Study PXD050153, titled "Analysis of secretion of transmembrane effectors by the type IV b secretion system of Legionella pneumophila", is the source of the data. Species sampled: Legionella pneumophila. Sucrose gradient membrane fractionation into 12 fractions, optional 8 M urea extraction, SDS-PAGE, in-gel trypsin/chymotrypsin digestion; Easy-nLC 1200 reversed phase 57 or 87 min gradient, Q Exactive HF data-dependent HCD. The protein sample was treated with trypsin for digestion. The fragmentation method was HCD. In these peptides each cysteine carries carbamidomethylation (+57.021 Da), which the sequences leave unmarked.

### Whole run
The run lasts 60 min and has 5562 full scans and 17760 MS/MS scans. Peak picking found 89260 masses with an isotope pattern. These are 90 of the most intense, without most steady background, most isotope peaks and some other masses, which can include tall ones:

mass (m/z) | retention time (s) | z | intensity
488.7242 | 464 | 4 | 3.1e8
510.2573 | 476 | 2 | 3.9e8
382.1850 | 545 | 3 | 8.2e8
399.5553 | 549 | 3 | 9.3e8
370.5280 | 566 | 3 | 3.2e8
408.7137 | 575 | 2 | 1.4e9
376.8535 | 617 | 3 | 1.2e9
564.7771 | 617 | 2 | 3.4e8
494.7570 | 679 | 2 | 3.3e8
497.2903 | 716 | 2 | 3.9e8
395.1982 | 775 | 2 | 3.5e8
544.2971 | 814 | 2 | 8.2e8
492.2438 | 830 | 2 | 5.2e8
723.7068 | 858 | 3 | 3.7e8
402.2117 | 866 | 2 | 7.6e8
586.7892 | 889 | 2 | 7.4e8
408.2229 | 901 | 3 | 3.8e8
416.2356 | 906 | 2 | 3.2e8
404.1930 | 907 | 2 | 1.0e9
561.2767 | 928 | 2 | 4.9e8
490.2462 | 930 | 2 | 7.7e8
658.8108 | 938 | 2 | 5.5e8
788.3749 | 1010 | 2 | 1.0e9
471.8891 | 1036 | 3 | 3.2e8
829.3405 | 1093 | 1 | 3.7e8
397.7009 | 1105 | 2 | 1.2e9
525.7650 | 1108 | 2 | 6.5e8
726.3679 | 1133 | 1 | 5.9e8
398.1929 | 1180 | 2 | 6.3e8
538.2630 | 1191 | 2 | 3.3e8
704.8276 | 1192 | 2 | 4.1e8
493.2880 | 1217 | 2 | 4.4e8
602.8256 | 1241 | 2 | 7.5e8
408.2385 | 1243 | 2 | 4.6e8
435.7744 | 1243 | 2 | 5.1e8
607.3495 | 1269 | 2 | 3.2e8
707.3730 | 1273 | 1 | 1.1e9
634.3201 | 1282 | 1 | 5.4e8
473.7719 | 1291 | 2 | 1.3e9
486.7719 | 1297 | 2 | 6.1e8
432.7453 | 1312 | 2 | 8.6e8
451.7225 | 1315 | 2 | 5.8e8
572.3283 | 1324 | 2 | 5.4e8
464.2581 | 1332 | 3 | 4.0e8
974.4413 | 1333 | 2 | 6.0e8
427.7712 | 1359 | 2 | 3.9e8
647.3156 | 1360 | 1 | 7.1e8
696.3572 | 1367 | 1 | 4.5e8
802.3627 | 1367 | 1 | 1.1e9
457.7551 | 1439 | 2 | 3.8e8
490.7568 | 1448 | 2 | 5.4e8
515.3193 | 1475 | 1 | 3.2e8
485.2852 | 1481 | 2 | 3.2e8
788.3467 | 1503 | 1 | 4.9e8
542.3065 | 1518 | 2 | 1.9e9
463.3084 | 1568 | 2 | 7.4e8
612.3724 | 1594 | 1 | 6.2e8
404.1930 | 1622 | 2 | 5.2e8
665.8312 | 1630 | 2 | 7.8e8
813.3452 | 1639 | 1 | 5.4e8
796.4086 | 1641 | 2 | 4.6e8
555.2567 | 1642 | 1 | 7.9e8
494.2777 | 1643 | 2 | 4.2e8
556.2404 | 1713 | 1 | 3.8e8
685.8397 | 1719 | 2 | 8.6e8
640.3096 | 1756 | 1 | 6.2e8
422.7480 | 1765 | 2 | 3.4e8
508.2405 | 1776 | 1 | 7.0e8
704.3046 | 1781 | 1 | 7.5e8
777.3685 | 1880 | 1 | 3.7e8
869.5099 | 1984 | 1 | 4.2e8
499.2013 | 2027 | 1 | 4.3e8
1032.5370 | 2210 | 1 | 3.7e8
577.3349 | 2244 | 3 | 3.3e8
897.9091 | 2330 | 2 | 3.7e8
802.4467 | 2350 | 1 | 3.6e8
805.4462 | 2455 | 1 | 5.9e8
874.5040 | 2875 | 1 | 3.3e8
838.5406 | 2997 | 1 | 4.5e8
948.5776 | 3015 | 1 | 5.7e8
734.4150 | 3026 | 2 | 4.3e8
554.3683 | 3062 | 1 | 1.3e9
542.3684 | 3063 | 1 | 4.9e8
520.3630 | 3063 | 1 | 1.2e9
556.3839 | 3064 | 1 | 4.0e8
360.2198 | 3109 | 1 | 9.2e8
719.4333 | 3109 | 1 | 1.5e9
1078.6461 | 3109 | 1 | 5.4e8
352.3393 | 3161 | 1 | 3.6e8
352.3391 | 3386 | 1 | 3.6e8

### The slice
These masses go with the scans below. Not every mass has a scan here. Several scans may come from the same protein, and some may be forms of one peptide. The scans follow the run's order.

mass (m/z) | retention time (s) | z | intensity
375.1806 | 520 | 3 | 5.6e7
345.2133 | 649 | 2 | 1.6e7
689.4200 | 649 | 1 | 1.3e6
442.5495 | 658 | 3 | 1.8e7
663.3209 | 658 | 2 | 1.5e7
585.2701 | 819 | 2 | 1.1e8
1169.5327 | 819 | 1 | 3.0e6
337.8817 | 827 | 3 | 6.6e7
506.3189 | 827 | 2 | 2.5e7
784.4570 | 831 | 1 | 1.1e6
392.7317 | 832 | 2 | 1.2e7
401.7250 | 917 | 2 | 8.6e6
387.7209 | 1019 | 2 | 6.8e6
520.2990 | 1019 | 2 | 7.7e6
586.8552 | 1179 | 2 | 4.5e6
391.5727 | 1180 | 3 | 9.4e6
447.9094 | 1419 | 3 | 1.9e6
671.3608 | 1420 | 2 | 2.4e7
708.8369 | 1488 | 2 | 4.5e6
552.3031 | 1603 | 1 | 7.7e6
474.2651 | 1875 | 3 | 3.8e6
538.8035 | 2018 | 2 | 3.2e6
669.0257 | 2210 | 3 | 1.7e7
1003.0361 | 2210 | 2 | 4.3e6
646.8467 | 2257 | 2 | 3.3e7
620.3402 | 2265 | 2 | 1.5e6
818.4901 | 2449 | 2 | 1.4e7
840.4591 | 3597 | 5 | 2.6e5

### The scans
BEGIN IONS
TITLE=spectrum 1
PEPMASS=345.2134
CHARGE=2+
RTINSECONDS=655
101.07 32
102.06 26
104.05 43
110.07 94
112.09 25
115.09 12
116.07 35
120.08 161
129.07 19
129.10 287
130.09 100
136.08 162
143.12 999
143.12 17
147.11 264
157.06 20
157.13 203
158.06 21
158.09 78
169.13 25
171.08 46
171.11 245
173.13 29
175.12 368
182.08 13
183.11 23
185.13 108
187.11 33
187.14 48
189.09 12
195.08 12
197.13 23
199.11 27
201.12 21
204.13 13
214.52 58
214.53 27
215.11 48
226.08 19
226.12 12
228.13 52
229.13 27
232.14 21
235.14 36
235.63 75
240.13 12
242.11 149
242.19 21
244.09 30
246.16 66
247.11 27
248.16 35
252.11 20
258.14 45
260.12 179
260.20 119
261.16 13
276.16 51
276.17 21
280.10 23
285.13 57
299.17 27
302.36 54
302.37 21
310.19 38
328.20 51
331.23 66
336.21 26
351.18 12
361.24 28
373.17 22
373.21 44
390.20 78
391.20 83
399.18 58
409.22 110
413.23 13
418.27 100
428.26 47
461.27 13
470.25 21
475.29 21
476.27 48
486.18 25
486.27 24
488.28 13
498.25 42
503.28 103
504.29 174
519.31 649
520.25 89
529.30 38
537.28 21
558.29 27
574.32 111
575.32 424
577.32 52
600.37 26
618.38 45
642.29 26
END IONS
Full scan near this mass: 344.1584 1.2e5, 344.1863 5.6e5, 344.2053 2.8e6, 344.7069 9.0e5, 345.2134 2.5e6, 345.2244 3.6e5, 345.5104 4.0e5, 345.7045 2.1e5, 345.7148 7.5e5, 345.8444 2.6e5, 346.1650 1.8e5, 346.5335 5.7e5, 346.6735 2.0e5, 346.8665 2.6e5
Proposed sequence: AVTSALK (95%)
Identified fragments: 129.10 is y1-H2O; 130.09 is y1-NH3; 143.12 is a2; 147.11 is y1; 171.11 is b2; 201.12 is y4-NH3²⁺; 242.11 is TSA-H2O internal; 242.19 is y2-H2O; 260.12 is TSA internal; 260.20 is y2; 331.23 is y3; 336.21 is prec-H2O²⁺; 373.21 is TSAL internal; 418.27 is y4; 519.31 is y5; 600.37 is y6-H2O; 618.38 is y6

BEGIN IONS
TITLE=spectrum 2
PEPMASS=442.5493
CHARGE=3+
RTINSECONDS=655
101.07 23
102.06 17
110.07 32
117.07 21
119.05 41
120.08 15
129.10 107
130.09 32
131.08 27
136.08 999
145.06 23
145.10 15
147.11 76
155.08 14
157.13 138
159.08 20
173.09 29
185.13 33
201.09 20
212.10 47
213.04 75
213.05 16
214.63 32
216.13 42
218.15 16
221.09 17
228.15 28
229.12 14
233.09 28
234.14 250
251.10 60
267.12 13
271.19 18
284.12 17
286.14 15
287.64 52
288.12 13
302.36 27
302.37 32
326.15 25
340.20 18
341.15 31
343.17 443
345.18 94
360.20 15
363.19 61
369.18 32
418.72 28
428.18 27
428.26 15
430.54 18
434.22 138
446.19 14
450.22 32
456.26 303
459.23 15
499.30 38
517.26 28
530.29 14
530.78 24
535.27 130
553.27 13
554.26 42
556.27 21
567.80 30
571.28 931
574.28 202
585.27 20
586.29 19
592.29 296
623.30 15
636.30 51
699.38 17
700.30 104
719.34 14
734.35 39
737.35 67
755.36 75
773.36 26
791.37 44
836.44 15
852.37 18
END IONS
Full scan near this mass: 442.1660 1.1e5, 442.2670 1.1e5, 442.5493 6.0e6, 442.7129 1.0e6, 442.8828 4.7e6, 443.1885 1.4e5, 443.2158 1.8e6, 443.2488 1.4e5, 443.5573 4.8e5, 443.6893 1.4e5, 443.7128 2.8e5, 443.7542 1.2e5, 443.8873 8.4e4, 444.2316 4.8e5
Proposed sequence: RADIDYGTAESK (99%)
Identified fragments: 102.06 is E immonium; 129.10 is y1-H2O; 130.09 is y1-NH3; 131.08 is GT-CO internal; 136.08 is Y immonium; 147.11 is y1; 159.08 is GT internal; 173.09 is y3-H2O²⁺; 201.09 is AE internal; 216.13 is y2-H2O; 221.09 is YG internal; 228.15 is b2; 229.12 is DI internal; 234.14 is y2; 286.14 is b5²⁺; 287.64 is y6-H2O²⁺; 288.12 is AES internal; 326.15 is b3-NH3; 343.17 is b3; 345.18 is y3-H2O; 363.19 is y3; 369.18 is y7-H2O²⁺; 428.26 is a4; 434.22 is y4; 456.26 is b4; 517.26 is y5-H2O; 535.27 is y5; 553.27 is b5-H2O; 554.26 is b5-NH3; 571.28 is b5; 574.28 is y6-H2O; 585.27 is y11²⁺; 592.29 is y6; 734.35 is b6; 737.35 is y7-H2O; 755.36 is y7; 773.36 is b7-H2O; 791.37 is b7; 852.37 is y8-H2O

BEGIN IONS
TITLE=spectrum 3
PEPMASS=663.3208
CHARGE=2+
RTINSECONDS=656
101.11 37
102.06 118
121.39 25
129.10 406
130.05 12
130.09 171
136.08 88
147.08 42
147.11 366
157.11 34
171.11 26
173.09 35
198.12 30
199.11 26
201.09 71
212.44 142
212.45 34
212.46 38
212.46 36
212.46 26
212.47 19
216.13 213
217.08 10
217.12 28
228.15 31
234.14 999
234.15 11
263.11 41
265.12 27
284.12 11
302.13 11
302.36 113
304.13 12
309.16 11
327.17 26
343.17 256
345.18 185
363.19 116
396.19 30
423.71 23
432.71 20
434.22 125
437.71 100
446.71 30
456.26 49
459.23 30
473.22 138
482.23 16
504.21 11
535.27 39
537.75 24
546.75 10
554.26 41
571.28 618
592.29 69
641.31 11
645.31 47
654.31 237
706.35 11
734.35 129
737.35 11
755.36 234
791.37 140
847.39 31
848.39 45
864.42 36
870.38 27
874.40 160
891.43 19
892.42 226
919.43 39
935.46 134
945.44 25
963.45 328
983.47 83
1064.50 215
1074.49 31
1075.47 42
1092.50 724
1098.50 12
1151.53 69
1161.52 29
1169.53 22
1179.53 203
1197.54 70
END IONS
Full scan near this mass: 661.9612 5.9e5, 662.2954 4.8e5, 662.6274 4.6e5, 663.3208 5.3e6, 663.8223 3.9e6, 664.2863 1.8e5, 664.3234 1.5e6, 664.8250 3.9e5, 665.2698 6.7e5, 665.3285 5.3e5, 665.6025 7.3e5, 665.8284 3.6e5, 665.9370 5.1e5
The same neutral mass as scan 2, at another charge and at about the same time. Shared peaks include that scan's b7, y1, y2, y3, y4, y5, y6 and y7.
Proposed sequence: RADIDYGTAESK (99%)
Identified fragments: 101.11 is K immonium; 102.06 is E immonium; 129.10 is y1-H2O; 130.09 is y1-NH3; 136.08 is Y immonium; 147.11 is y1; 173.09 is TA internal; 201.09 is AE internal; 216.13 is y2-H2O; 217.08 is ES internal; 217.12 is y2-NH3; 228.15 is b2; 234.14 is y2; 284.12 is TAE-H2O internal; 302.13 is TAE internal; 343.17 is b3; 345.18 is y3-H2O; 363.19 is y3; 396.19 is b7²⁺; 434.22 is y4; 437.71 is b8-H2O²⁺; 446.71 is b8²⁺; 456.26 is b4; 473.22 is b9-H2O²⁺; 482.23 is b9²⁺; 535.27 is y5; 537.75 is b10-H2O²⁺; 546.75 is b10²⁺; 554.26 is b5-NH3; 571.28 is b5; 592.29 is y6; 654.31 is prec-H2O²⁺; 706.35 is a6; 734.35 is b6; 737.35 is y7-H2O; 755.36 is y7; 791.37 is b7; 864.42 is a8; 870.38 is y8; 874.40 is b8-H2O; 892.42 is b8; 935.46 is a9; 945.44 is b9-H2O; 963.45 is b9; 983.47 is y9; 1064.50 is a10; 1074.49 is b10-H2O; 1075.47 is b10-NH3; 1092.50 is b10; 1098.50 is y10; 1151.53 is y11-H2O; 1161.52 is b11-H2O; 1169.53 is y11; 1179.53 is b11

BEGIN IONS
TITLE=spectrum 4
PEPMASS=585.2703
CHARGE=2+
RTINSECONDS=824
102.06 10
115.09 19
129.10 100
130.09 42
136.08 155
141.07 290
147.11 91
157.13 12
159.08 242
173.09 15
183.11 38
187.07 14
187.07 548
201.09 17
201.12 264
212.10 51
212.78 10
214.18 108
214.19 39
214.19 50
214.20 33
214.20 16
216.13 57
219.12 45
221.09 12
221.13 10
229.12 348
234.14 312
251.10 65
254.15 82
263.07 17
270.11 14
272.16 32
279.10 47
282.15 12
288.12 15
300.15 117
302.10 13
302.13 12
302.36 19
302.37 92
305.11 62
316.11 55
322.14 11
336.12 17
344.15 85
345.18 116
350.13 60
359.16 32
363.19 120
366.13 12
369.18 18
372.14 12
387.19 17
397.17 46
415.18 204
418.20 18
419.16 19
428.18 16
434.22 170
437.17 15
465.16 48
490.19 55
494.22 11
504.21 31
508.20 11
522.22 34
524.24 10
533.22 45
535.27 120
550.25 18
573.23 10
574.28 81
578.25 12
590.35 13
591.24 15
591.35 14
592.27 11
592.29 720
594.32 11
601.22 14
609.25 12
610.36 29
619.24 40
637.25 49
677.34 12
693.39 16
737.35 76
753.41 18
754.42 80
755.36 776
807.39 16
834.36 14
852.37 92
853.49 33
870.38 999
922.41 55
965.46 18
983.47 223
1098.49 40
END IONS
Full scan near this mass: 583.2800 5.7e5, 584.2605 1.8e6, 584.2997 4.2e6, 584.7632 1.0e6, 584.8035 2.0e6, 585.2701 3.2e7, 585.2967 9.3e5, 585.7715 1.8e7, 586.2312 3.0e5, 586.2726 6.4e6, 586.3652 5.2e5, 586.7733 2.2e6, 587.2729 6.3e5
Against scan 2, this peptide measures about 156.10 Da lighter. Recurring here: that scan's y1, y2, y3, y4, y5, y6 and y7. Shifted by that mass: that scan's b3 to 187.07 (b2 here), b4 to 300.15 (b3 here), b5 to 415.18 (b4 here), b6 to 578.25 (b5 here).
Proposed sequence: ADIDYGTAESK (99%)
Identified fragments: 102.06 is E immonium; 129.10 is y1-H2O; 130.09 is y1-NH3; 136.08 is Y immonium; 147.11 is y1; 159.08 is a2; 173.09 is TA internal; 187.07 is b2; 201.09 is AE internal; 201.12 is DI-CO internal; 216.13 is y2-H2O; 221.09 is YG internal; 229.12 is DI internal; 234.14 is y2; 251.10 is DY-CO internal; 270.11 is AES-H2O internal; 272.16 is a3; 279.10 is DY internal; 282.15 is b3-H2O; 288.12 is AES internal; 300.15 is b3; 302.13 is TAE internal; 322.14 is YGT internal; 336.12 is DYG internal; 344.15 is DID internal; 345.18 is y3-H2O; 359.16 is GTAE internal; 363.19 is y3; 369.18 is y7-H2O²⁺; 387.19 is a4; 397.17 is b4-H2O; 415.18 is b4; 434.22 is y4; 437.17 is DYGT internal; 535.27 is y5; 550.25 is a5; 574.28 is y6-H2O; 578.25 is b5; 592.29 is y6; 737.35 is y7-H2O; 755.36 is y7; 852.37 is y8-H2O; 870.38 is y8; 965.46 is y9-H2O; 983.47 is y9; 1098.49 is y10

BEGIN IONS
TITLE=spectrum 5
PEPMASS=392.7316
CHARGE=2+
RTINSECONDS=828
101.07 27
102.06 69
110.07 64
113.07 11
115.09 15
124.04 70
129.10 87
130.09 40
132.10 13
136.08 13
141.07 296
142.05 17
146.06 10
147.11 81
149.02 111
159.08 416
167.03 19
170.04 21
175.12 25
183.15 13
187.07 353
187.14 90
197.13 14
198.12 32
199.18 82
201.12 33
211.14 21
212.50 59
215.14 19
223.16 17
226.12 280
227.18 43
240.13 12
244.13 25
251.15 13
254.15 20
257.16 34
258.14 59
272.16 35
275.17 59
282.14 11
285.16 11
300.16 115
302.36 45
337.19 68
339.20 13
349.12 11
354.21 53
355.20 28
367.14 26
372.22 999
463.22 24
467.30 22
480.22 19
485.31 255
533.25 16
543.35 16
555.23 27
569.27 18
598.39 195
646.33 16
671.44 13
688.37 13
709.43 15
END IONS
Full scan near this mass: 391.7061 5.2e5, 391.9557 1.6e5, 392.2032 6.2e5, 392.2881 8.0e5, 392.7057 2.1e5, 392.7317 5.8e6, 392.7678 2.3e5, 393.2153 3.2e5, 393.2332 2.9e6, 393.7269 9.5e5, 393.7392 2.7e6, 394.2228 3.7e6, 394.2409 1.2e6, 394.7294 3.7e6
Proposed sequence: GEILPQK (99%)
Identified fragments: 101.07 is Q immonium; 102.06 is E immonium; 129.10 is y1-H2O; 130.09 is y1-NH3; 147.11 is y1; 159.08 is a2; 183.15 is LP-CO internal; 187.07 is b2; 198.12 is PQ-CO internal; 199.18 is IL-CO internal; 211.14 is LP internal; 226.12 is PQ internal; 227.18 is IL internal; 257.16 is y2-H2O; 258.14 is y2-NH3; 272.16 is a3; 275.17 is y2; 282.14 is b3-H2O; 300.16 is b3; 339.20 is LPQ internal; 354.21 is y3-H2O; 355.20 is y3-NH3; 372.22 is y3; 467.30 is y4-H2O; 485.31 is y4; 598.39 is y5; 709.43 is y6-H2O

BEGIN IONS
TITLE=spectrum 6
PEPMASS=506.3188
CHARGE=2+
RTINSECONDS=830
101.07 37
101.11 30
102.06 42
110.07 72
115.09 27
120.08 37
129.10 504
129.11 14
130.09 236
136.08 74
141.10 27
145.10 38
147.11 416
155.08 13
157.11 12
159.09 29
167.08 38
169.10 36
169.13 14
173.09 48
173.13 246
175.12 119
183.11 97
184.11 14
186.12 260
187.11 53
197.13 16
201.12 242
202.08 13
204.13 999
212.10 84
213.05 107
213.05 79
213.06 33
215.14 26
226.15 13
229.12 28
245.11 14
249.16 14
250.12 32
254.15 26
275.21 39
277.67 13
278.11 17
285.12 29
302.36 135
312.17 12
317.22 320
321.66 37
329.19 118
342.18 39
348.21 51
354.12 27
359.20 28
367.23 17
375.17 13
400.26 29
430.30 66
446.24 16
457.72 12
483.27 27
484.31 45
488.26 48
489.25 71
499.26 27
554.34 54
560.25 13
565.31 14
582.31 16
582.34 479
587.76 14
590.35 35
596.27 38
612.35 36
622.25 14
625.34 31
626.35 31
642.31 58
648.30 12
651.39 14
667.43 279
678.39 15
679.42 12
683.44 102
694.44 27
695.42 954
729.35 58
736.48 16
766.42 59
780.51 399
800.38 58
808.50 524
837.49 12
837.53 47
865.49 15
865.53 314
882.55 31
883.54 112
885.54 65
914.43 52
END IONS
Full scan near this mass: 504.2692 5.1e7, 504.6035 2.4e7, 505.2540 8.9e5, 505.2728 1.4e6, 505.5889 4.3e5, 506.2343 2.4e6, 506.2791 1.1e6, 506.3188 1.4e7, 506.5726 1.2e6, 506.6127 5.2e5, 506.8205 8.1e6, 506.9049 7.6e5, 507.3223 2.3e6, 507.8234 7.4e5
Proposed sequence: TARPGVIIGK (99%)
Identified fragments: 101.11 is K immonium; 129.10 is y1-H2O; 130.09 is y1-NH3; 145.10 is a2; 147.11 is y1; 155.08 is b2-H2O; 173.09 is b2; 186.12 is y2-H2O; 187.11 is y2-NH3; 204.13 is y2; 254.15 is PGV internal; 312.17 is b3-NH3; 317.22 is y3; 329.19 is b3; 348.21 is b7²⁺; 367.23 is PGVI internal; 430.30 is y4; 483.27 is b5; 554.34 is a6; 565.31 is b6-NH3; 582.34 is b6; 667.43 is a7; 678.39 is b7-NH3; 683.44 is y7; 695.42 is b7; 780.51 is a8; 808.50 is b8; 837.53 is a9; 865.53 is b9

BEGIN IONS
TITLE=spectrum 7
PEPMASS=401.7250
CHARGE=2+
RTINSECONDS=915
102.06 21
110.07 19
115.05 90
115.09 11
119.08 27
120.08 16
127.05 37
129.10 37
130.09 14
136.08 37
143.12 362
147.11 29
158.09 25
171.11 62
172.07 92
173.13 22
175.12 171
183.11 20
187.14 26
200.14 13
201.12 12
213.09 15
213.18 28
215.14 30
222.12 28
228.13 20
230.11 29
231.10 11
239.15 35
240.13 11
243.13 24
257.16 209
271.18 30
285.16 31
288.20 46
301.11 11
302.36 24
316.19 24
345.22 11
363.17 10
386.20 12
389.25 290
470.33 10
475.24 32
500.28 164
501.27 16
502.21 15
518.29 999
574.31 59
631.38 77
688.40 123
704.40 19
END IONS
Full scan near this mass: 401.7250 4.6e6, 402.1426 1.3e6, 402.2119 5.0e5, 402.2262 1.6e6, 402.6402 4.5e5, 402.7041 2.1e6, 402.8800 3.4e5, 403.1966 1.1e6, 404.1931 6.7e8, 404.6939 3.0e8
Proposed sequence: GGGIETLR (99%)
Identified fragments: 102.06 is E immonium; 115.05 is b2; 143.12 is GI-CO internal; 158.09 is y1-NH3; 171.11 is GI internal; 172.07 is b3; 175.12 is y1; 187.14 is TL-CO internal; 213.09 is ET-H2O internal; 215.14 is TL internal; 228.13 is GGI internal; 231.10 is ET internal; 243.13 is IE internal; 257.16 is a4; 271.18 is y2-NH3; 285.16 is b4; 288.20 is y2; 316.19 is y5²⁺; 389.25 is y3; 500.28 is y4-H2O; 501.27 is y4-NH3; 518.29 is y4; 631.38 is y5; 688.40 is y6

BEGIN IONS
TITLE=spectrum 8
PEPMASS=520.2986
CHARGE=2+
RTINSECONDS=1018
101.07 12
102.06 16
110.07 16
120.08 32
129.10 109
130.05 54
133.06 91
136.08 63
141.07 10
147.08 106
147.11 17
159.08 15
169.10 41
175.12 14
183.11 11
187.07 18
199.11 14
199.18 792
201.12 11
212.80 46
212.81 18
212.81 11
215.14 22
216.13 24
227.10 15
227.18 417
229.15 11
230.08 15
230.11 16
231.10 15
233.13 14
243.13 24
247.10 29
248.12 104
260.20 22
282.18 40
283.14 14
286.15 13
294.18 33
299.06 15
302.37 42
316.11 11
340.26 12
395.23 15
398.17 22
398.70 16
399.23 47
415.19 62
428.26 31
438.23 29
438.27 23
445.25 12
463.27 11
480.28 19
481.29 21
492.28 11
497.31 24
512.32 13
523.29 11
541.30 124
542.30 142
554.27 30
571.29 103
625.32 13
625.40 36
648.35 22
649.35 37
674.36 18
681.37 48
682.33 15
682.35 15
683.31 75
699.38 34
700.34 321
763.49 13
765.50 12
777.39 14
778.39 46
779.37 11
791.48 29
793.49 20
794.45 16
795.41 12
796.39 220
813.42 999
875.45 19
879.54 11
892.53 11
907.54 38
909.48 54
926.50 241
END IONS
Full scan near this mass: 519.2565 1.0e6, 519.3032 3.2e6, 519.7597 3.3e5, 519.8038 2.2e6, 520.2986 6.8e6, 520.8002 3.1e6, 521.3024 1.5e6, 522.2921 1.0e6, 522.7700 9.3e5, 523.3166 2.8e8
Proposed sequence: ILIERPANN (99%)
Identified fragments: 102.06 is E immonium; 133.06 is y1; 169.10 is PA internal; 199.18 is a2; 215.14 is IE-CO internal; 227.18 is b2; 230.08 is y2-NH3; 243.13 is IE internal; 247.10 is y2; 283.14 is PAN internal; 286.15 is y5²⁺; 340.26 is b3; 398.17 is y4-NH3; 398.70 is y7-NH3²⁺; 399.23 is IER internal; 415.19 is y4; 512.32 is LIER internal; 554.27 is y5-NH3; 571.29 is y5; 625.40 is b5; 682.33 is y6-H2O; 683.31 is y6-NH3; 700.34 is y6; 765.50 is a7; 793.49 is b7; 795.41 is y7-H2O; 796.39 is y7-NH3; 813.42 is y7; 879.54 is a8; 907.54 is b8; 909.48 is y8-NH3; 926.50 is y8

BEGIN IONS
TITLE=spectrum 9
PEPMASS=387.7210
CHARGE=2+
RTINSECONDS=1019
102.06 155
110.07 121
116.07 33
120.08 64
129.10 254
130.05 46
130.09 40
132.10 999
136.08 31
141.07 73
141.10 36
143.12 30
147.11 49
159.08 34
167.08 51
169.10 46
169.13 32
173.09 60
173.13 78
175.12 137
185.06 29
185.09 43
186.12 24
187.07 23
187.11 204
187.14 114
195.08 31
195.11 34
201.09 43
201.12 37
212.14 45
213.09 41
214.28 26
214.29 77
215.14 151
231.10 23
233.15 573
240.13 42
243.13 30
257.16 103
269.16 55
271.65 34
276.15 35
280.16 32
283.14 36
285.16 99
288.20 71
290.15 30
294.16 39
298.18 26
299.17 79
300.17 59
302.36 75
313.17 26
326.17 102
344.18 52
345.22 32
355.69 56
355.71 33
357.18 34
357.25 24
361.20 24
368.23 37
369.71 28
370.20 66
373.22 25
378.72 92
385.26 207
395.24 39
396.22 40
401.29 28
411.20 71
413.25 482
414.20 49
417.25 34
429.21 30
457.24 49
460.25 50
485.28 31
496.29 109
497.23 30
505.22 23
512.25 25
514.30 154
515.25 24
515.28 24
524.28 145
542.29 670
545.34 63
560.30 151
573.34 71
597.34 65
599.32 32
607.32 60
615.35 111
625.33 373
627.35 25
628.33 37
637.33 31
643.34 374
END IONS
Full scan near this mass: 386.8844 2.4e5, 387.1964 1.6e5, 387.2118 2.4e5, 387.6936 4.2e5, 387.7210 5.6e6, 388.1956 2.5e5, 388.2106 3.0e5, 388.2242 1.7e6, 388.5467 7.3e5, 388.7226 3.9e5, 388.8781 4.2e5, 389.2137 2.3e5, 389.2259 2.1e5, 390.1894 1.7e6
Proposed sequence: KGGGIETL (98%)
Identified fragments: 102.06 is E immonium; 132.10 is y1; 169.10 is b2-NH3; 186.12 is b2; 213.09 is ET-H2O internal; 215.14 is y2-H2O; 231.10 is ET internal; 233.15 is y2; 243.13 is IE internal; 271.65 is b6²⁺; 283.14 is b4-NH3; 285.16 is GGGI internal; 300.17 is b4; 313.17 is b7-H2O²⁺; 344.18 is y3-H2O; 357.18 is GGIE internal; 378.72 is prec-H2O²⁺; 385.26 is a5; 395.24 is b5-H2O; 396.22 is b5-NH3; 413.25 is b5; 514.30 is a6; 524.28 is b6-H2O; 542.29 is b6; 615.35 is a7; 625.33 is b7-H2O; 628.33 is y7-H2O; 643.34 is b7

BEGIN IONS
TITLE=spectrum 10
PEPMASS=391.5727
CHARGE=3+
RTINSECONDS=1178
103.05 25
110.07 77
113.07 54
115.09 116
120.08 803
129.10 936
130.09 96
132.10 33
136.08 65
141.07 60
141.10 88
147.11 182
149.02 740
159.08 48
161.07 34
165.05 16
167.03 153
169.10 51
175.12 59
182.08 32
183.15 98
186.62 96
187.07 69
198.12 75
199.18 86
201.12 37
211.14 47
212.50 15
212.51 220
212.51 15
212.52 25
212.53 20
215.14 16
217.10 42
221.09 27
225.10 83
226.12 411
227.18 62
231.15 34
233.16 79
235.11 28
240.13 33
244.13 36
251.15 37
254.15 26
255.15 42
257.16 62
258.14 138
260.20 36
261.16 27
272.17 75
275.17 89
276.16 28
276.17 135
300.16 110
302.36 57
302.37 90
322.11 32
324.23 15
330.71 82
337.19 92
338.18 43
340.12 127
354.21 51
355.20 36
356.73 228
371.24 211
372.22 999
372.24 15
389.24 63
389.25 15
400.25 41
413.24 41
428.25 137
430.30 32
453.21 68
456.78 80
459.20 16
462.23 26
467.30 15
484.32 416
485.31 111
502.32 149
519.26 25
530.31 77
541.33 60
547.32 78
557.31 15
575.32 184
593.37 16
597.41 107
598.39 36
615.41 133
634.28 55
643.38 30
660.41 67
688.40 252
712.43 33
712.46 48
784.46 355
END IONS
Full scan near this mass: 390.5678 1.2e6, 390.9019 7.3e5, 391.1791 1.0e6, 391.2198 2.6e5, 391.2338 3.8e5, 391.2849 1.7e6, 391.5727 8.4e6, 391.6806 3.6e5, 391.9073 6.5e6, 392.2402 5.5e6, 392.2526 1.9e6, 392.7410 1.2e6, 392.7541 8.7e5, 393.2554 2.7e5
Against scan 5, the neutral mass is about 388.25 Da heavier. Shared peaks include that scan's y1, y2, y3, y4 and y5. Moved by the same mass: scan 5's b2 to 575.32 (b5 here), b3 to 688.40 (b6 here).
Proposed sequence: IFKGEILPQK (99%)
Identified fragments: 120.08 is F immonium; 129.10 is y1-H2O; 130.09 is y1-NH3; 147.11 is y1; 186.62 is y3²⁺; 233.16 is a2; 257.16 is y2-H2O; 258.14 is y2-NH3; 261.16 is b2; 275.17 is y2; 300.16 is GEI internal; 324.23 is ILP internal; 354.21 is y3-H2O; 355.20 is y3-NH3; 371.24 is b3-H2O; 372.22 is y3; 389.25 is b3; 413.24 is GEIL internal; 428.25 is KGEI internal; 456.78 is y8²⁺; 462.23 is FKGE internal; 467.30 is y4-H2O; 485.31 is y4; 530.31 is y9²⁺; 547.32 is a5; 557.31 is b5-H2O; 575.32 is b5; 598.39 is y5; 660.41 is a6; 688.40 is b6; 784.46 is y7

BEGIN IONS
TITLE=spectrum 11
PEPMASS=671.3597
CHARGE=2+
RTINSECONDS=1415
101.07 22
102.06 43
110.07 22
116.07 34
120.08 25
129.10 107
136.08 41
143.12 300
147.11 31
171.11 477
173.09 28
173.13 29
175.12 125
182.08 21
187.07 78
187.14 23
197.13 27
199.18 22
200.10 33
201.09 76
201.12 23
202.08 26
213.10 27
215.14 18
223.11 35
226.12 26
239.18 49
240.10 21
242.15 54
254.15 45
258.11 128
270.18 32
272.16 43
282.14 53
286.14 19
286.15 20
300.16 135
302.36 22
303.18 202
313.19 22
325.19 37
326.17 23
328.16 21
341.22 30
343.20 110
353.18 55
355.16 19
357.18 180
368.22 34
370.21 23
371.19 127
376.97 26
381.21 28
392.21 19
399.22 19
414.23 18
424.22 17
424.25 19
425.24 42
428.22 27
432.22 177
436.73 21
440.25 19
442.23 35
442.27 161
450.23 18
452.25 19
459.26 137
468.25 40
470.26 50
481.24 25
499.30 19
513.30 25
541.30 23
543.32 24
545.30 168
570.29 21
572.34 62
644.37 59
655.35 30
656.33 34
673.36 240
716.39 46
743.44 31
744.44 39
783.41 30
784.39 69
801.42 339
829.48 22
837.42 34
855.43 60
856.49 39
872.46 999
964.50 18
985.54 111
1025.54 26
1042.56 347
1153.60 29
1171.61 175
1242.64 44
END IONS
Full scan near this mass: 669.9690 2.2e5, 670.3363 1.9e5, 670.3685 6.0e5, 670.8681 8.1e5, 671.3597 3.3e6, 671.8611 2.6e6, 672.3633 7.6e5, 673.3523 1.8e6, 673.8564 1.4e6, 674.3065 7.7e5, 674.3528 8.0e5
Proposed sequence: VAEGIAQQLEQR (99%)
Identified fragments: 101.07 is Q immonium; 102.06 is E immonium; 143.12 is a2; 171.11 is b2; 173.09 is AE-CO internal; 175.12 is y1; 187.07 is EG internal; 200.10 is AQ internal; 201.09 is AE internal; 240.10 is EQ-H2O internal; 242.15 is QL internal; 258.11 is EQ internal; 272.16 is a3; 282.14 is b3-H2O; 286.15 is y2-NH3; 300.16 is b3; 303.18 is y2; 313.19 is IAQ internal; 328.16 is AQQ internal; 353.18 is QLE-H2O internal; 357.18 is b4; 370.21 is QQL internal; 371.19 is QLE internal; 392.21 is y6-H2O²⁺; 428.22 is y7-NH3²⁺; 432.22 is y3; 436.73 is y7²⁺; 442.27 is a5; 452.25 is b5-H2O; 470.26 is b5; 513.30 is a6; 541.30 is b6; 545.30 is y4; 655.35 is y5-H2O; 656.33 is y5-NH3; 673.36 is y5; 783.41 is y6-H2O; 784.39 is y6-NH3; 801.42 is y6; 855.43 is y7-NH3; 872.46 is y7; 985.54 is y8; 1025.54 is y9-NH3; 1042.56 is y9; 1153.60 is y10-H2O; 1171.61 is y10; 1242.64 is y11

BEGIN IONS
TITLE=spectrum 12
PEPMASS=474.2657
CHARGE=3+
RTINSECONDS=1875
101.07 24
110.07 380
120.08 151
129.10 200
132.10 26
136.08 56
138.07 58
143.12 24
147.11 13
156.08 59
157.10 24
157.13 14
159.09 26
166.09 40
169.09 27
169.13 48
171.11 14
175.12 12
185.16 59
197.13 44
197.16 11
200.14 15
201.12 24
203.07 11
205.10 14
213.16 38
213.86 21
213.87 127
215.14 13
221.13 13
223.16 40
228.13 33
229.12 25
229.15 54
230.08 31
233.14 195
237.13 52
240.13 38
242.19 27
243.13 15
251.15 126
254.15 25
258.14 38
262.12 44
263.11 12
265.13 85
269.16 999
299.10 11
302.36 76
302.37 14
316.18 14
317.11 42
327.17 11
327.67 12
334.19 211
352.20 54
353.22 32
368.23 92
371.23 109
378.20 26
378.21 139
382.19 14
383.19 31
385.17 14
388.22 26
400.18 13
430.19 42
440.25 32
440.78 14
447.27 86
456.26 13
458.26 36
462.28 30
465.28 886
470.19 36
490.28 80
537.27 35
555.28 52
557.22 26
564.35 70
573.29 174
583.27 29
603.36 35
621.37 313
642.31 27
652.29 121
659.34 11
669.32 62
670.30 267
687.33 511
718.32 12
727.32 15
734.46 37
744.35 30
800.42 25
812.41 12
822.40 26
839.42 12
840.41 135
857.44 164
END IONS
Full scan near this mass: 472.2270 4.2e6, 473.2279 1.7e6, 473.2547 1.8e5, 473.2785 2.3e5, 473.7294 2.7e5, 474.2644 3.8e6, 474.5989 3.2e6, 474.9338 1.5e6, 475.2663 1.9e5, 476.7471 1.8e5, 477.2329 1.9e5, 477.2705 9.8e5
Proposed sequence: KEISDNLGVPVHL (99%)
Identified fragments: 110.07 is H immonium; 129.10 is GV-CO internal; 132.10 is y1; 143.12 is LG-CO internal; 157.10 is GV internal; 169.13 is VP-CO internal; 171.11 is LG internal; 197.13 is VP internal; 200.14 is NL-CO internal; 201.12 is IS internal; 203.07 is SD internal; 215.14 is EI-CO internal; 228.13 is NL internal; 230.08 is DN internal; 233.14 is y4²⁺; 237.13 is VH internal; 240.13 is b2-H2O; 243.13 is EI internal; 251.15 is y2-H2O; 254.15 is GVP internal; 258.14 is b2; 269.16 is y2; 299.10 is SDN-H2O internal; 317.11 is SDN internal; 334.19 is PVH internal; 353.22 is b3-H2O; 368.23 is y3; 371.23 is b3; 400.18 is DNLG internal; 430.19 is ISDN internal; 440.25 is b4-H2O; 447.27 is y4-H2O; 458.26 is b4; 465.28 is y4; 555.28 is b5-H2O; 564.35 is y5; 573.29 is b5; 621.37 is y6; 659.34 is a6; 669.32 is b6-H2O; 670.30 is b6-NH3; 687.33 is b6; 734.46 is y7; 800.42 is b7; 839.42 is b8-H2O; 840.41 is b8-NH3; 857.44 is b8

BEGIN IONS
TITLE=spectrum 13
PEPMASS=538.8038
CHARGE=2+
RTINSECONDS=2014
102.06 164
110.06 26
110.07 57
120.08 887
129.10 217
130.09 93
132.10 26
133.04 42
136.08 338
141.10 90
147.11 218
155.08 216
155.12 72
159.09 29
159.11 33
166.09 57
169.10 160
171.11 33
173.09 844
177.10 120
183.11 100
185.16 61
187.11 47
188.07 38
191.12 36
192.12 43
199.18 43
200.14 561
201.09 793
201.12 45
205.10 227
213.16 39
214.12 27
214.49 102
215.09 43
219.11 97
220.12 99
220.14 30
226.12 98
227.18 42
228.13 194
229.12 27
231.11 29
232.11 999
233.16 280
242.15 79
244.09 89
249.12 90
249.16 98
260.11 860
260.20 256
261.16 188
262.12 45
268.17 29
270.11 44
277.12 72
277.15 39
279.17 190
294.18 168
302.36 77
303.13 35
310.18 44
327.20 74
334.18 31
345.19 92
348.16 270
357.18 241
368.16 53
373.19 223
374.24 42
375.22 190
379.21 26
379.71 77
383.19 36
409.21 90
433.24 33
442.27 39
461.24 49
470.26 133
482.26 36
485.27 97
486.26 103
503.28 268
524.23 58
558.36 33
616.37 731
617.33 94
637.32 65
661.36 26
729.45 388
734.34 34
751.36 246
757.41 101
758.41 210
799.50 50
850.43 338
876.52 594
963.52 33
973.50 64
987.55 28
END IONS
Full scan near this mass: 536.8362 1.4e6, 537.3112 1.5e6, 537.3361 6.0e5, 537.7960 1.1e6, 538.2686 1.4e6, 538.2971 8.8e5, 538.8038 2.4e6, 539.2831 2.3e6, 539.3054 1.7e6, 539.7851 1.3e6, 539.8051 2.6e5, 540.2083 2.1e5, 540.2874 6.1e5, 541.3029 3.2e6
Proposed sequence: AEFLIQDIK (99%)
Identified fragments: 102.06 is E immonium; 120.08 is F immonium; 129.10 is y1-H2O; 130.09 is y1-NH3; 147.11 is y1; 173.09 is a2; 201.09 is b2; 260.20 is y2; 348.16 is b3; 357.18 is IQD internal; 374.24 is FLI internal; 375.22 is y3; 433.24 is a4; 461.24 is b4; 470.26 is LIQD internal; 485.27 is y4-H2O; 486.26 is y4-NH3; 503.28 is y4; 616.37 is y5; 729.45 is y6; 876.52 is y7; 987.55 is y8-H2O

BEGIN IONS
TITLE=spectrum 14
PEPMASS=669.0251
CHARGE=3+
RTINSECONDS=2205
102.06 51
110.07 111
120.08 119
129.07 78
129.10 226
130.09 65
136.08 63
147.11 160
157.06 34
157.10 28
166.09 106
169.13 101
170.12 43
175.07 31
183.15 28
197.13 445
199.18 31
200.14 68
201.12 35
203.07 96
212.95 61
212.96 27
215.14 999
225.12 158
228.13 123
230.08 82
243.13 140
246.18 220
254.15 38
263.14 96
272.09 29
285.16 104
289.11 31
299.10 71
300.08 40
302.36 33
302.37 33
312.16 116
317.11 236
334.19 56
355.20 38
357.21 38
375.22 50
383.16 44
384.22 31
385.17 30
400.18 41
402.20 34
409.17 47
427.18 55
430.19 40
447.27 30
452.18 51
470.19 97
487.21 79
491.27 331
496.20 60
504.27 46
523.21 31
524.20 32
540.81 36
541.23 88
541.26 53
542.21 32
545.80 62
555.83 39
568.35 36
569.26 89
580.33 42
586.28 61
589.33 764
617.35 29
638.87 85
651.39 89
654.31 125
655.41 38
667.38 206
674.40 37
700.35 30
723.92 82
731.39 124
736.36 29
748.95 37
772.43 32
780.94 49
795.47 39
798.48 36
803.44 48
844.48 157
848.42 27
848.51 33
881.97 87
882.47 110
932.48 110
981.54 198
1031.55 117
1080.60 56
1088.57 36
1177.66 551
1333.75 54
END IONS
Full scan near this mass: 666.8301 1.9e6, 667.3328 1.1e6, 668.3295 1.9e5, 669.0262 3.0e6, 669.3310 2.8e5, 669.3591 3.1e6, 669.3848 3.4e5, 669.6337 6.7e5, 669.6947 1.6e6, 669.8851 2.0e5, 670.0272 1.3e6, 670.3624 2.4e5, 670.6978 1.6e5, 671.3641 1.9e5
Proposed sequence: EISDNLGVPVHLNIEEVK (99%)
Identified fragments: 102.06 is a1; 110.07 is H immonium; 129.10 is y1-H2O; 130.09 is y1-NH3; 147.11 is y1; 157.10 is GV internal; 169.13 is VP-CO internal; 175.07 is SD-CO internal; 197.13 is VP internal; 200.14 is NL-CO internal; 201.12 is IS internal; 203.07 is SD internal; 215.14 is a2; 225.12 is b2-H2O; 228.13 is NL internal; 230.08 is DN internal; 243.13 is b2; 246.18 is y2; 254.15 is GVP internal; 285.16 is NLG internal; 299.10 is SDN-H2O internal; 312.16 is b3-H2O; 317.11 is SDN internal; 334.19 is PVH internal; 357.21 is y3-H2O; 375.22 is y3; 384.22 is NLGV internal; 400.18 is DNLG internal; 427.18 is b4-H2O; 430.19 is ISDN internal; 447.27 is PVHL internal; 491.27 is y8²⁺; 504.27 is y4; 540.81 is y9²⁺; 541.23 is b5-H2O; 542.21 is b5-NH3; 580.33 is y10-H2O²⁺; 589.33 is y10²⁺; 617.35 is y5; 638.87 is y11²⁺; 654.31 is b6-H2O; 667.38 is y12²⁺; 674.40 is PVHLNI internal; 723.92 is y13²⁺; 731.39 is y6; 772.43 is y14-NH3²⁺; 780.94 is y14²⁺; 844.48 is y7; 881.97 is y16²⁺; 882.47 is y16²⁺ 13C; 981.54 is y8; 1080.60 is y9; 1177.66 is y10; 1333.75 is y12

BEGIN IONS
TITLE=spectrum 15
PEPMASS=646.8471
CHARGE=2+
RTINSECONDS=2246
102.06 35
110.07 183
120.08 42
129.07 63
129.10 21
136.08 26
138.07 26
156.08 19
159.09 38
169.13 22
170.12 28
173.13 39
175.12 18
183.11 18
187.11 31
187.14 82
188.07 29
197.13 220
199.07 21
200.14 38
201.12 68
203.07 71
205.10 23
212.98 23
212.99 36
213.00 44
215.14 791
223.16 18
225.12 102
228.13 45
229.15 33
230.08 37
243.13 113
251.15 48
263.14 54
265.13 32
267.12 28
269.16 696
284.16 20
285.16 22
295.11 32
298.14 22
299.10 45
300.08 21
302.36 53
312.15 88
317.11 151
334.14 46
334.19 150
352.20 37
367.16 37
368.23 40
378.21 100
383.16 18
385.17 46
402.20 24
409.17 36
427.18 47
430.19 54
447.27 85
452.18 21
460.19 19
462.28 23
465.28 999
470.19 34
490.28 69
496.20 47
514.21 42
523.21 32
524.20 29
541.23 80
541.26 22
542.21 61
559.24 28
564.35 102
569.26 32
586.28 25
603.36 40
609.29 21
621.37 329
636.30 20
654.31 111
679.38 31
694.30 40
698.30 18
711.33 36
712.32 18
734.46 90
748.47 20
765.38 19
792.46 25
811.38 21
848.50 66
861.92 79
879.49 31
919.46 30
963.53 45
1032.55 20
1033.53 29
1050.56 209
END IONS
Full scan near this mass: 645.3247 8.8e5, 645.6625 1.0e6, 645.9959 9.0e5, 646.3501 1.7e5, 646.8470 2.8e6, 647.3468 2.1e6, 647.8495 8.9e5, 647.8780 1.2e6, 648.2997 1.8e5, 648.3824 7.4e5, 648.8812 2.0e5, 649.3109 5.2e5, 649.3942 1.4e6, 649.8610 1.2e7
Against scan 12, the neutral mass is about 128.10 Da lighter. Shared peaks include scan 12's y2, y3, y4, y5, y6 and y7. Shifted by that mass: that scan's b3 to 243.13 (b2 here), b6 to 559.24 (b5 here).
Proposed sequence: EISDNLGVPVHL (99%)
Identified fragments: 102.06 is a1; 110.07 is H immonium; 169.13 is VP-CO internal; 173.13 is IS-CO internal; 183.11 is IS-H2O internal; 197.13 is VP internal; 200.14 is NL-CO internal; 201.12 is IS internal; 203.07 is SD internal; 215.14 is a2; 225.12 is b2-H2O; 228.13 is NL internal; 230.08 is DN internal; 243.13 is b2; 251.15 is y2-H2O; 269.16 is y2; 285.16 is NLG internal; 299.10 is SDN-H2O internal; 312.15 is b3-H2O; 317.11 is SDN internal; 334.19 is PVH internal; 368.23 is y3; 427.18 is b4-H2O; 430.19 is ISDN internal; 447.27 is y4-H2O; 465.28 is y4; 541.23 is b5-H2O; 542.21 is b5-NH3; 559.24 is b5; 564.35 is y5; 621.37 is y6; 654.31 is b6-H2O; 711.33 is b7-H2O; 712.32 is b7-NH3; 734.46 is y7; 811.38 is b8-NH3; 848.50 is y8; 963.53 is y9; 1032.55 is y10-H2O; 1033.53 is y10-NH3; 1050.56 is y10

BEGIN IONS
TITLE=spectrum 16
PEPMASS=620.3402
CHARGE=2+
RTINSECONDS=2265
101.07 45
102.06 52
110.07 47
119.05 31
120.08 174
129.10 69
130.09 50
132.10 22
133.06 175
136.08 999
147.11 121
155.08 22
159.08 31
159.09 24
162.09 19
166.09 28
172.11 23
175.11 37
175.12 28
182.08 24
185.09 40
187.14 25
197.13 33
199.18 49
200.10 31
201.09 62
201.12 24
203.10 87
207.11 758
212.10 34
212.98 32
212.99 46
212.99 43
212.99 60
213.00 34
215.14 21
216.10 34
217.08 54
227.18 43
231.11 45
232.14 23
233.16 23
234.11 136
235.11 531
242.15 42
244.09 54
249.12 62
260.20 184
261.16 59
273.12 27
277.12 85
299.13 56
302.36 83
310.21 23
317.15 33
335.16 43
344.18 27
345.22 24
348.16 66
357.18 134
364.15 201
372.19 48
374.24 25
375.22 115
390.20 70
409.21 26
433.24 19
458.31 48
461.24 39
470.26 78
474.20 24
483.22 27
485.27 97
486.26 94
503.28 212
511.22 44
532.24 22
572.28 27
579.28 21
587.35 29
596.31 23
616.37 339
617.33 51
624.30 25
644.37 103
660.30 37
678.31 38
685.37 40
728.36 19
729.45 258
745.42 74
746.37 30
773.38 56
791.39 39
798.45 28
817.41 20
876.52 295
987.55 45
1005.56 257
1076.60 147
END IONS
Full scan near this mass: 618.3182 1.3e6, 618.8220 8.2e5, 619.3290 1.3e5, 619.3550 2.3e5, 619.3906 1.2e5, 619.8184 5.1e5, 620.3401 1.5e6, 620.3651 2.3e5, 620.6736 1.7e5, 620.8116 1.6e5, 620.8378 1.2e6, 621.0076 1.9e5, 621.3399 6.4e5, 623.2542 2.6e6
Compared with scan 13, this peptide measures about 163.07 Da heavier. Shared peaks include that scan's y1, y2, y3, y4, y5, y6 and y7. Shifted by that mass: that scan's b2 to 364.15 (b3 here), b3 to 511.22 (b4 here), b4 to 624.30 (b5 here).
Proposed sequence: YAEFLIQDIK (90%)
Identified fragments: 101.07 is Q immonium; 102.06 is E immonium; 120.08 is F immonium; 129.10 is y1-H2O; 130.09 is y1-NH3; 136.08 is Y immonium; 147.11 is y1; 199.18 is LI-CO internal; 201.09 is AE internal; 207.11 is a2; 216.10 is QD-CO internal; 227.18 is LI internal; 233.16 is FL-CO internal; 235.11 is b2; 242.15 is IQ internal; 244.09 is QD internal; 249.12 is EF-CO internal; 260.20 is y2; 261.16 is FL internal; 277.12 is EF internal; 348.16 is AEF internal; 357.18 is IQD internal; 364.15 is b3; 372.19 is EFL-H2O internal; 374.24 is FLI internal; 375.22 is y3; 390.20 is EFL internal; 461.24 is AEFL internal; 470.26 is LIQD internal; 483.22 is a4; 485.27 is y4-H2O; 486.26 is y4-NH3; 503.28 is y4; 511.22 is b4; 596.31 is a5; 616.37 is y5; 624.30 is b5; 729.45 is y6; 876.52 is y7; 987.55 is y8-H2O; 1005.56 is y8; 1076.60 is y9

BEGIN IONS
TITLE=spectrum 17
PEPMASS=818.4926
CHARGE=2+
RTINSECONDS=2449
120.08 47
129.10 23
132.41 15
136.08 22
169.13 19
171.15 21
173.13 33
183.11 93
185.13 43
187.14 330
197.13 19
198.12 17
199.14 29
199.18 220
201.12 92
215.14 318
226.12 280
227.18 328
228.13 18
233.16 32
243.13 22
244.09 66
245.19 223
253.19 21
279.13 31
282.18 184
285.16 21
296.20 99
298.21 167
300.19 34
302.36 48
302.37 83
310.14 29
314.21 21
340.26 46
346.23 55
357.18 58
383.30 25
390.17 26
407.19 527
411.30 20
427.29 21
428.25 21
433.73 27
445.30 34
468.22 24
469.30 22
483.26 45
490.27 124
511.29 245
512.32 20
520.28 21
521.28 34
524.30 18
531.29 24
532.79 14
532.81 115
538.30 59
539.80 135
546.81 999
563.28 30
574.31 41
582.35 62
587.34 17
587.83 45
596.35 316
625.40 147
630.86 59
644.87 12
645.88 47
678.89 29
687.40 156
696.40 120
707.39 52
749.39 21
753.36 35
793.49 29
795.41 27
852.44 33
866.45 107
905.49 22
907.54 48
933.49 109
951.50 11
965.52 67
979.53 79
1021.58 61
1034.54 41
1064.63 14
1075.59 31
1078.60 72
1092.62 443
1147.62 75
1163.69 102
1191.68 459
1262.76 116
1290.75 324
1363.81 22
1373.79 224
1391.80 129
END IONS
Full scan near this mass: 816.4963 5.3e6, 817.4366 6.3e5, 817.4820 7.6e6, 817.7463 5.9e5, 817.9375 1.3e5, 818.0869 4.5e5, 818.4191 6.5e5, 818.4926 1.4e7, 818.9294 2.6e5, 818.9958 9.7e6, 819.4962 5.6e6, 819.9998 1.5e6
Relative to scan 8, this peptide measures about 596.39 Da heavier. Recurring here: scan 8's b2, b3, b5, b7 and b8.
Proposed sequence: ILIERPANNAVVTIL (99%)
Identified fragments: 171.15 is VV-CO internal; 173.13 is VT-CO internal; 183.11 is VT-H2O internal; 187.14 is TI-CO internal; 197.13 is TI-H2O internal; 199.14 is VV internal; 199.18 is a2; 201.12 is VT internal; 215.14 is TI internal; 227.18 is b2; 243.13 is IE internal; 245.19 is y2; 282.18 is VVT-H2O internal; 285.16 is NAV internal; 296.20 is VTI-H2O internal; 300.19 is VVT internal; 314.21 is VTI internal; 340.26 is b3; 346.23 is y3; 427.29 is y4-H2O; 445.30 is y4; 468.22 is PANNA internal; 469.30 is b4; 511.29 is b9²⁺; 512.32 is LIER internal; 538.30 is b10-NH3²⁺; 546.81 is b10²⁺; 587.34 is b11-H2O²⁺; 587.83 is b11-NH3²⁺; 596.35 is b11²⁺; 625.40 is b5; 645.88 is b12²⁺; 687.40 is b13-H2O²⁺; 696.40 is b13²⁺; 793.49 is b7; 907.54 is b8; 1021.58 is b9; 1075.59 is b10-NH3; 1092.62 is b10; 1163.69 is a11; 1191.68 is b11; 1262.76 is a12; 1290.75 is b12; 1363.81 is a13; 1373.79 is b13-H2O; 1391.80 is b13

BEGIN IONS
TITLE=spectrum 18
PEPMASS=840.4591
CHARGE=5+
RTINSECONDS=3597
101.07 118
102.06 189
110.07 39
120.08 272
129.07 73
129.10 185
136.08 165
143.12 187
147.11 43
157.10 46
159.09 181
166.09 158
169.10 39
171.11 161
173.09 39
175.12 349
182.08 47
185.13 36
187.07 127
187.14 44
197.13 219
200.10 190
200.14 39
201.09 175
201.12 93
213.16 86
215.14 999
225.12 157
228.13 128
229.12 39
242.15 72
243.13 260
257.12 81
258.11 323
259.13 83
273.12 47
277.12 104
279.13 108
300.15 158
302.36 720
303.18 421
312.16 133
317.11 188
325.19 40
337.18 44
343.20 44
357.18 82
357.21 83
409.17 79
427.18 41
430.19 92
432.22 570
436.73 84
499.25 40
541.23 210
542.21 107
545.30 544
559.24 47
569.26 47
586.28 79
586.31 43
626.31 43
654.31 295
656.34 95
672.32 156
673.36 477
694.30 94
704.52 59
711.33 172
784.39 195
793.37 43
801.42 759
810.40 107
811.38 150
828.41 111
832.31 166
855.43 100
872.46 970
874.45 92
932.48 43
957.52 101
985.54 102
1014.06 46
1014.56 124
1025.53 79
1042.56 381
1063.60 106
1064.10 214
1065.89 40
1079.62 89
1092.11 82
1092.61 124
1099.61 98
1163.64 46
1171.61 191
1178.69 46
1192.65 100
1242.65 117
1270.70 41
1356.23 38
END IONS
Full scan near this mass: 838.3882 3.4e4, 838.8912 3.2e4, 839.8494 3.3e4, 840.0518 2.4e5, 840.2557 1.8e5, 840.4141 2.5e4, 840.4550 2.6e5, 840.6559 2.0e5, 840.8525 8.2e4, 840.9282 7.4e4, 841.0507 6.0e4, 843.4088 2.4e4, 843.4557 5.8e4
Proposed sequence: EISDNLGVPVHLNIEEVKKPELDATLVAEGIAQQLEQR selected as M+3 (85%); EISDNLGVPVHLN[Deamidated]IEEVKKPELDATLVAEGIAQQLEQR selected as M+2 (5%)
A deamidated peptide is hard to tell from a heavier isotope of the unmodified one.
Identified fragments, assuming the first: 101.07 is Q immonium; 102.06 is a1; 110.07 is H immonium; 129.10 is GV-CO internal; 143.12 is LG-CO internal; 157.10 is GV internal; 171.11 is LG internal; 173.09 is AT internal; 175.12 is y1; 185.13 is IA internal; 187.07 is DA internal; 197.13 is VP internal; 200.10 is AQ internal; 200.14 is NL-CO internal; 201.09 is AE internal; 201.12 is IS internal; 213.16 is LV internal; 215.14 is a2; 225.12 is b2-H2O; 228.13 is NL internal; 229.12 is EV internal; 242.15 is QL internal; 243.13 is b2; 257.12 is QQ internal; 258.11 is EQ internal; 300.15 is LDA internal; 303.18 is y2; 312.16 is b3-H2O; 317.11 is SDN internal; 337.18 is y5²⁺; 357.18 is NIE internal; 357.21 is EVK internal; 427.18 is b4-H2O; 430.19 is ISDN internal; 432.22 is y3; 436.73 is y7²⁺; 499.25 is QQLE internal; 541.23 is b5-H2O; 542.21 is b5-NH3; 545.30 is y4; 559.24 is b5; 586.31 is y10²⁺; 654.31 is b6-H2O; 656.34 is y5-NH3; 672.32 is b6; 673.36 is y5; 711.33 is b7-H2O; 784.39 is y6-NH3; 801.42 is y6; 810.40 is b8-H2O; 811.38 is b8-NH3; 828.41 is b8; 855.43 is y7-NH3; 872.46 is y7; 985.54 is y8; 1025.53 is y9-NH3; 1042.56 is y9; 1171.61 is y10; 1242.65 is y11

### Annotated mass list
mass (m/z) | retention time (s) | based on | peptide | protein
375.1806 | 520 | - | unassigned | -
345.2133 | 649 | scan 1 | AVTSALK | rpsC
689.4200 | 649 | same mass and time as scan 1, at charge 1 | AVTSALK | rpsC
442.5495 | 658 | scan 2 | RADIDYGTAESK | rpsC
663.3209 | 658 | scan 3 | RADIDYGTAESK | rpsC
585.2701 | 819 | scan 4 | ADIDYGTAESK | rpsC
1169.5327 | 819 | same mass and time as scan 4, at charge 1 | ADIDYGTAESK | rpsC
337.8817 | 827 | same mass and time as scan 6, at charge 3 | TARPGVIIGK | rpsC
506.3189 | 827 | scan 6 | TARPGVIIGK | rpsC
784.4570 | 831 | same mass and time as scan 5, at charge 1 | GEILPQK | rpsC
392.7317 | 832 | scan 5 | GEILPQK | rpsC
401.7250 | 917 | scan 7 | GGGIETLR | rpsC
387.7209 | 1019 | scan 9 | KGGGIETL | rpsC
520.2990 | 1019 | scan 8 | ILIERPANN | rpsC
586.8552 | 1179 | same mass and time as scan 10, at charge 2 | IFKGEILPQK | rpsC
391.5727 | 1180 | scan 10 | IFKGEILPQK | rpsC
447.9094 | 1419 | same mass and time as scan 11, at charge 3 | VAEGIAQQLEQR | rpsC
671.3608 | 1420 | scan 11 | VAEGIAQQLEQR | rpsC
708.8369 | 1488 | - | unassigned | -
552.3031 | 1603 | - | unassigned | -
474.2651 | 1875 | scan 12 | KEISDNLGVPVHL | rpsC
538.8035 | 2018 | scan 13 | AEFLIQDIK | rpsC
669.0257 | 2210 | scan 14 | EISDNLGVPVHLNIEEVK | rpsC
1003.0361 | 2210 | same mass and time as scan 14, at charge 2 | EISDNLGVPVHLNIEEVK | rpsC
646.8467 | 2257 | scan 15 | EISDNLGVPVHL | rpsC
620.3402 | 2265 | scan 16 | YAEFLIQDIK | rpsC
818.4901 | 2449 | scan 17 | ILIERPANNAVVTIL | rpsC
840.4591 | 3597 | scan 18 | EISDNLGVPVHLNIEEVKKPELDATLVAEGIAQQLEQR selected as M+3 | rpsC

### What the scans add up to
- Scans 1, 2, 3, 4, 5, 6, 7, 8, 9, 10, 11, 12, 13, 14, 15, 16, 17 and 18: 17 peptides of Small ribosomal subunit protein uS3 (rpsC, Q5ZYN7). These scans cover residues 28-37, 54-126, 136-142, 178-189 and 201-210 of its 218 residues.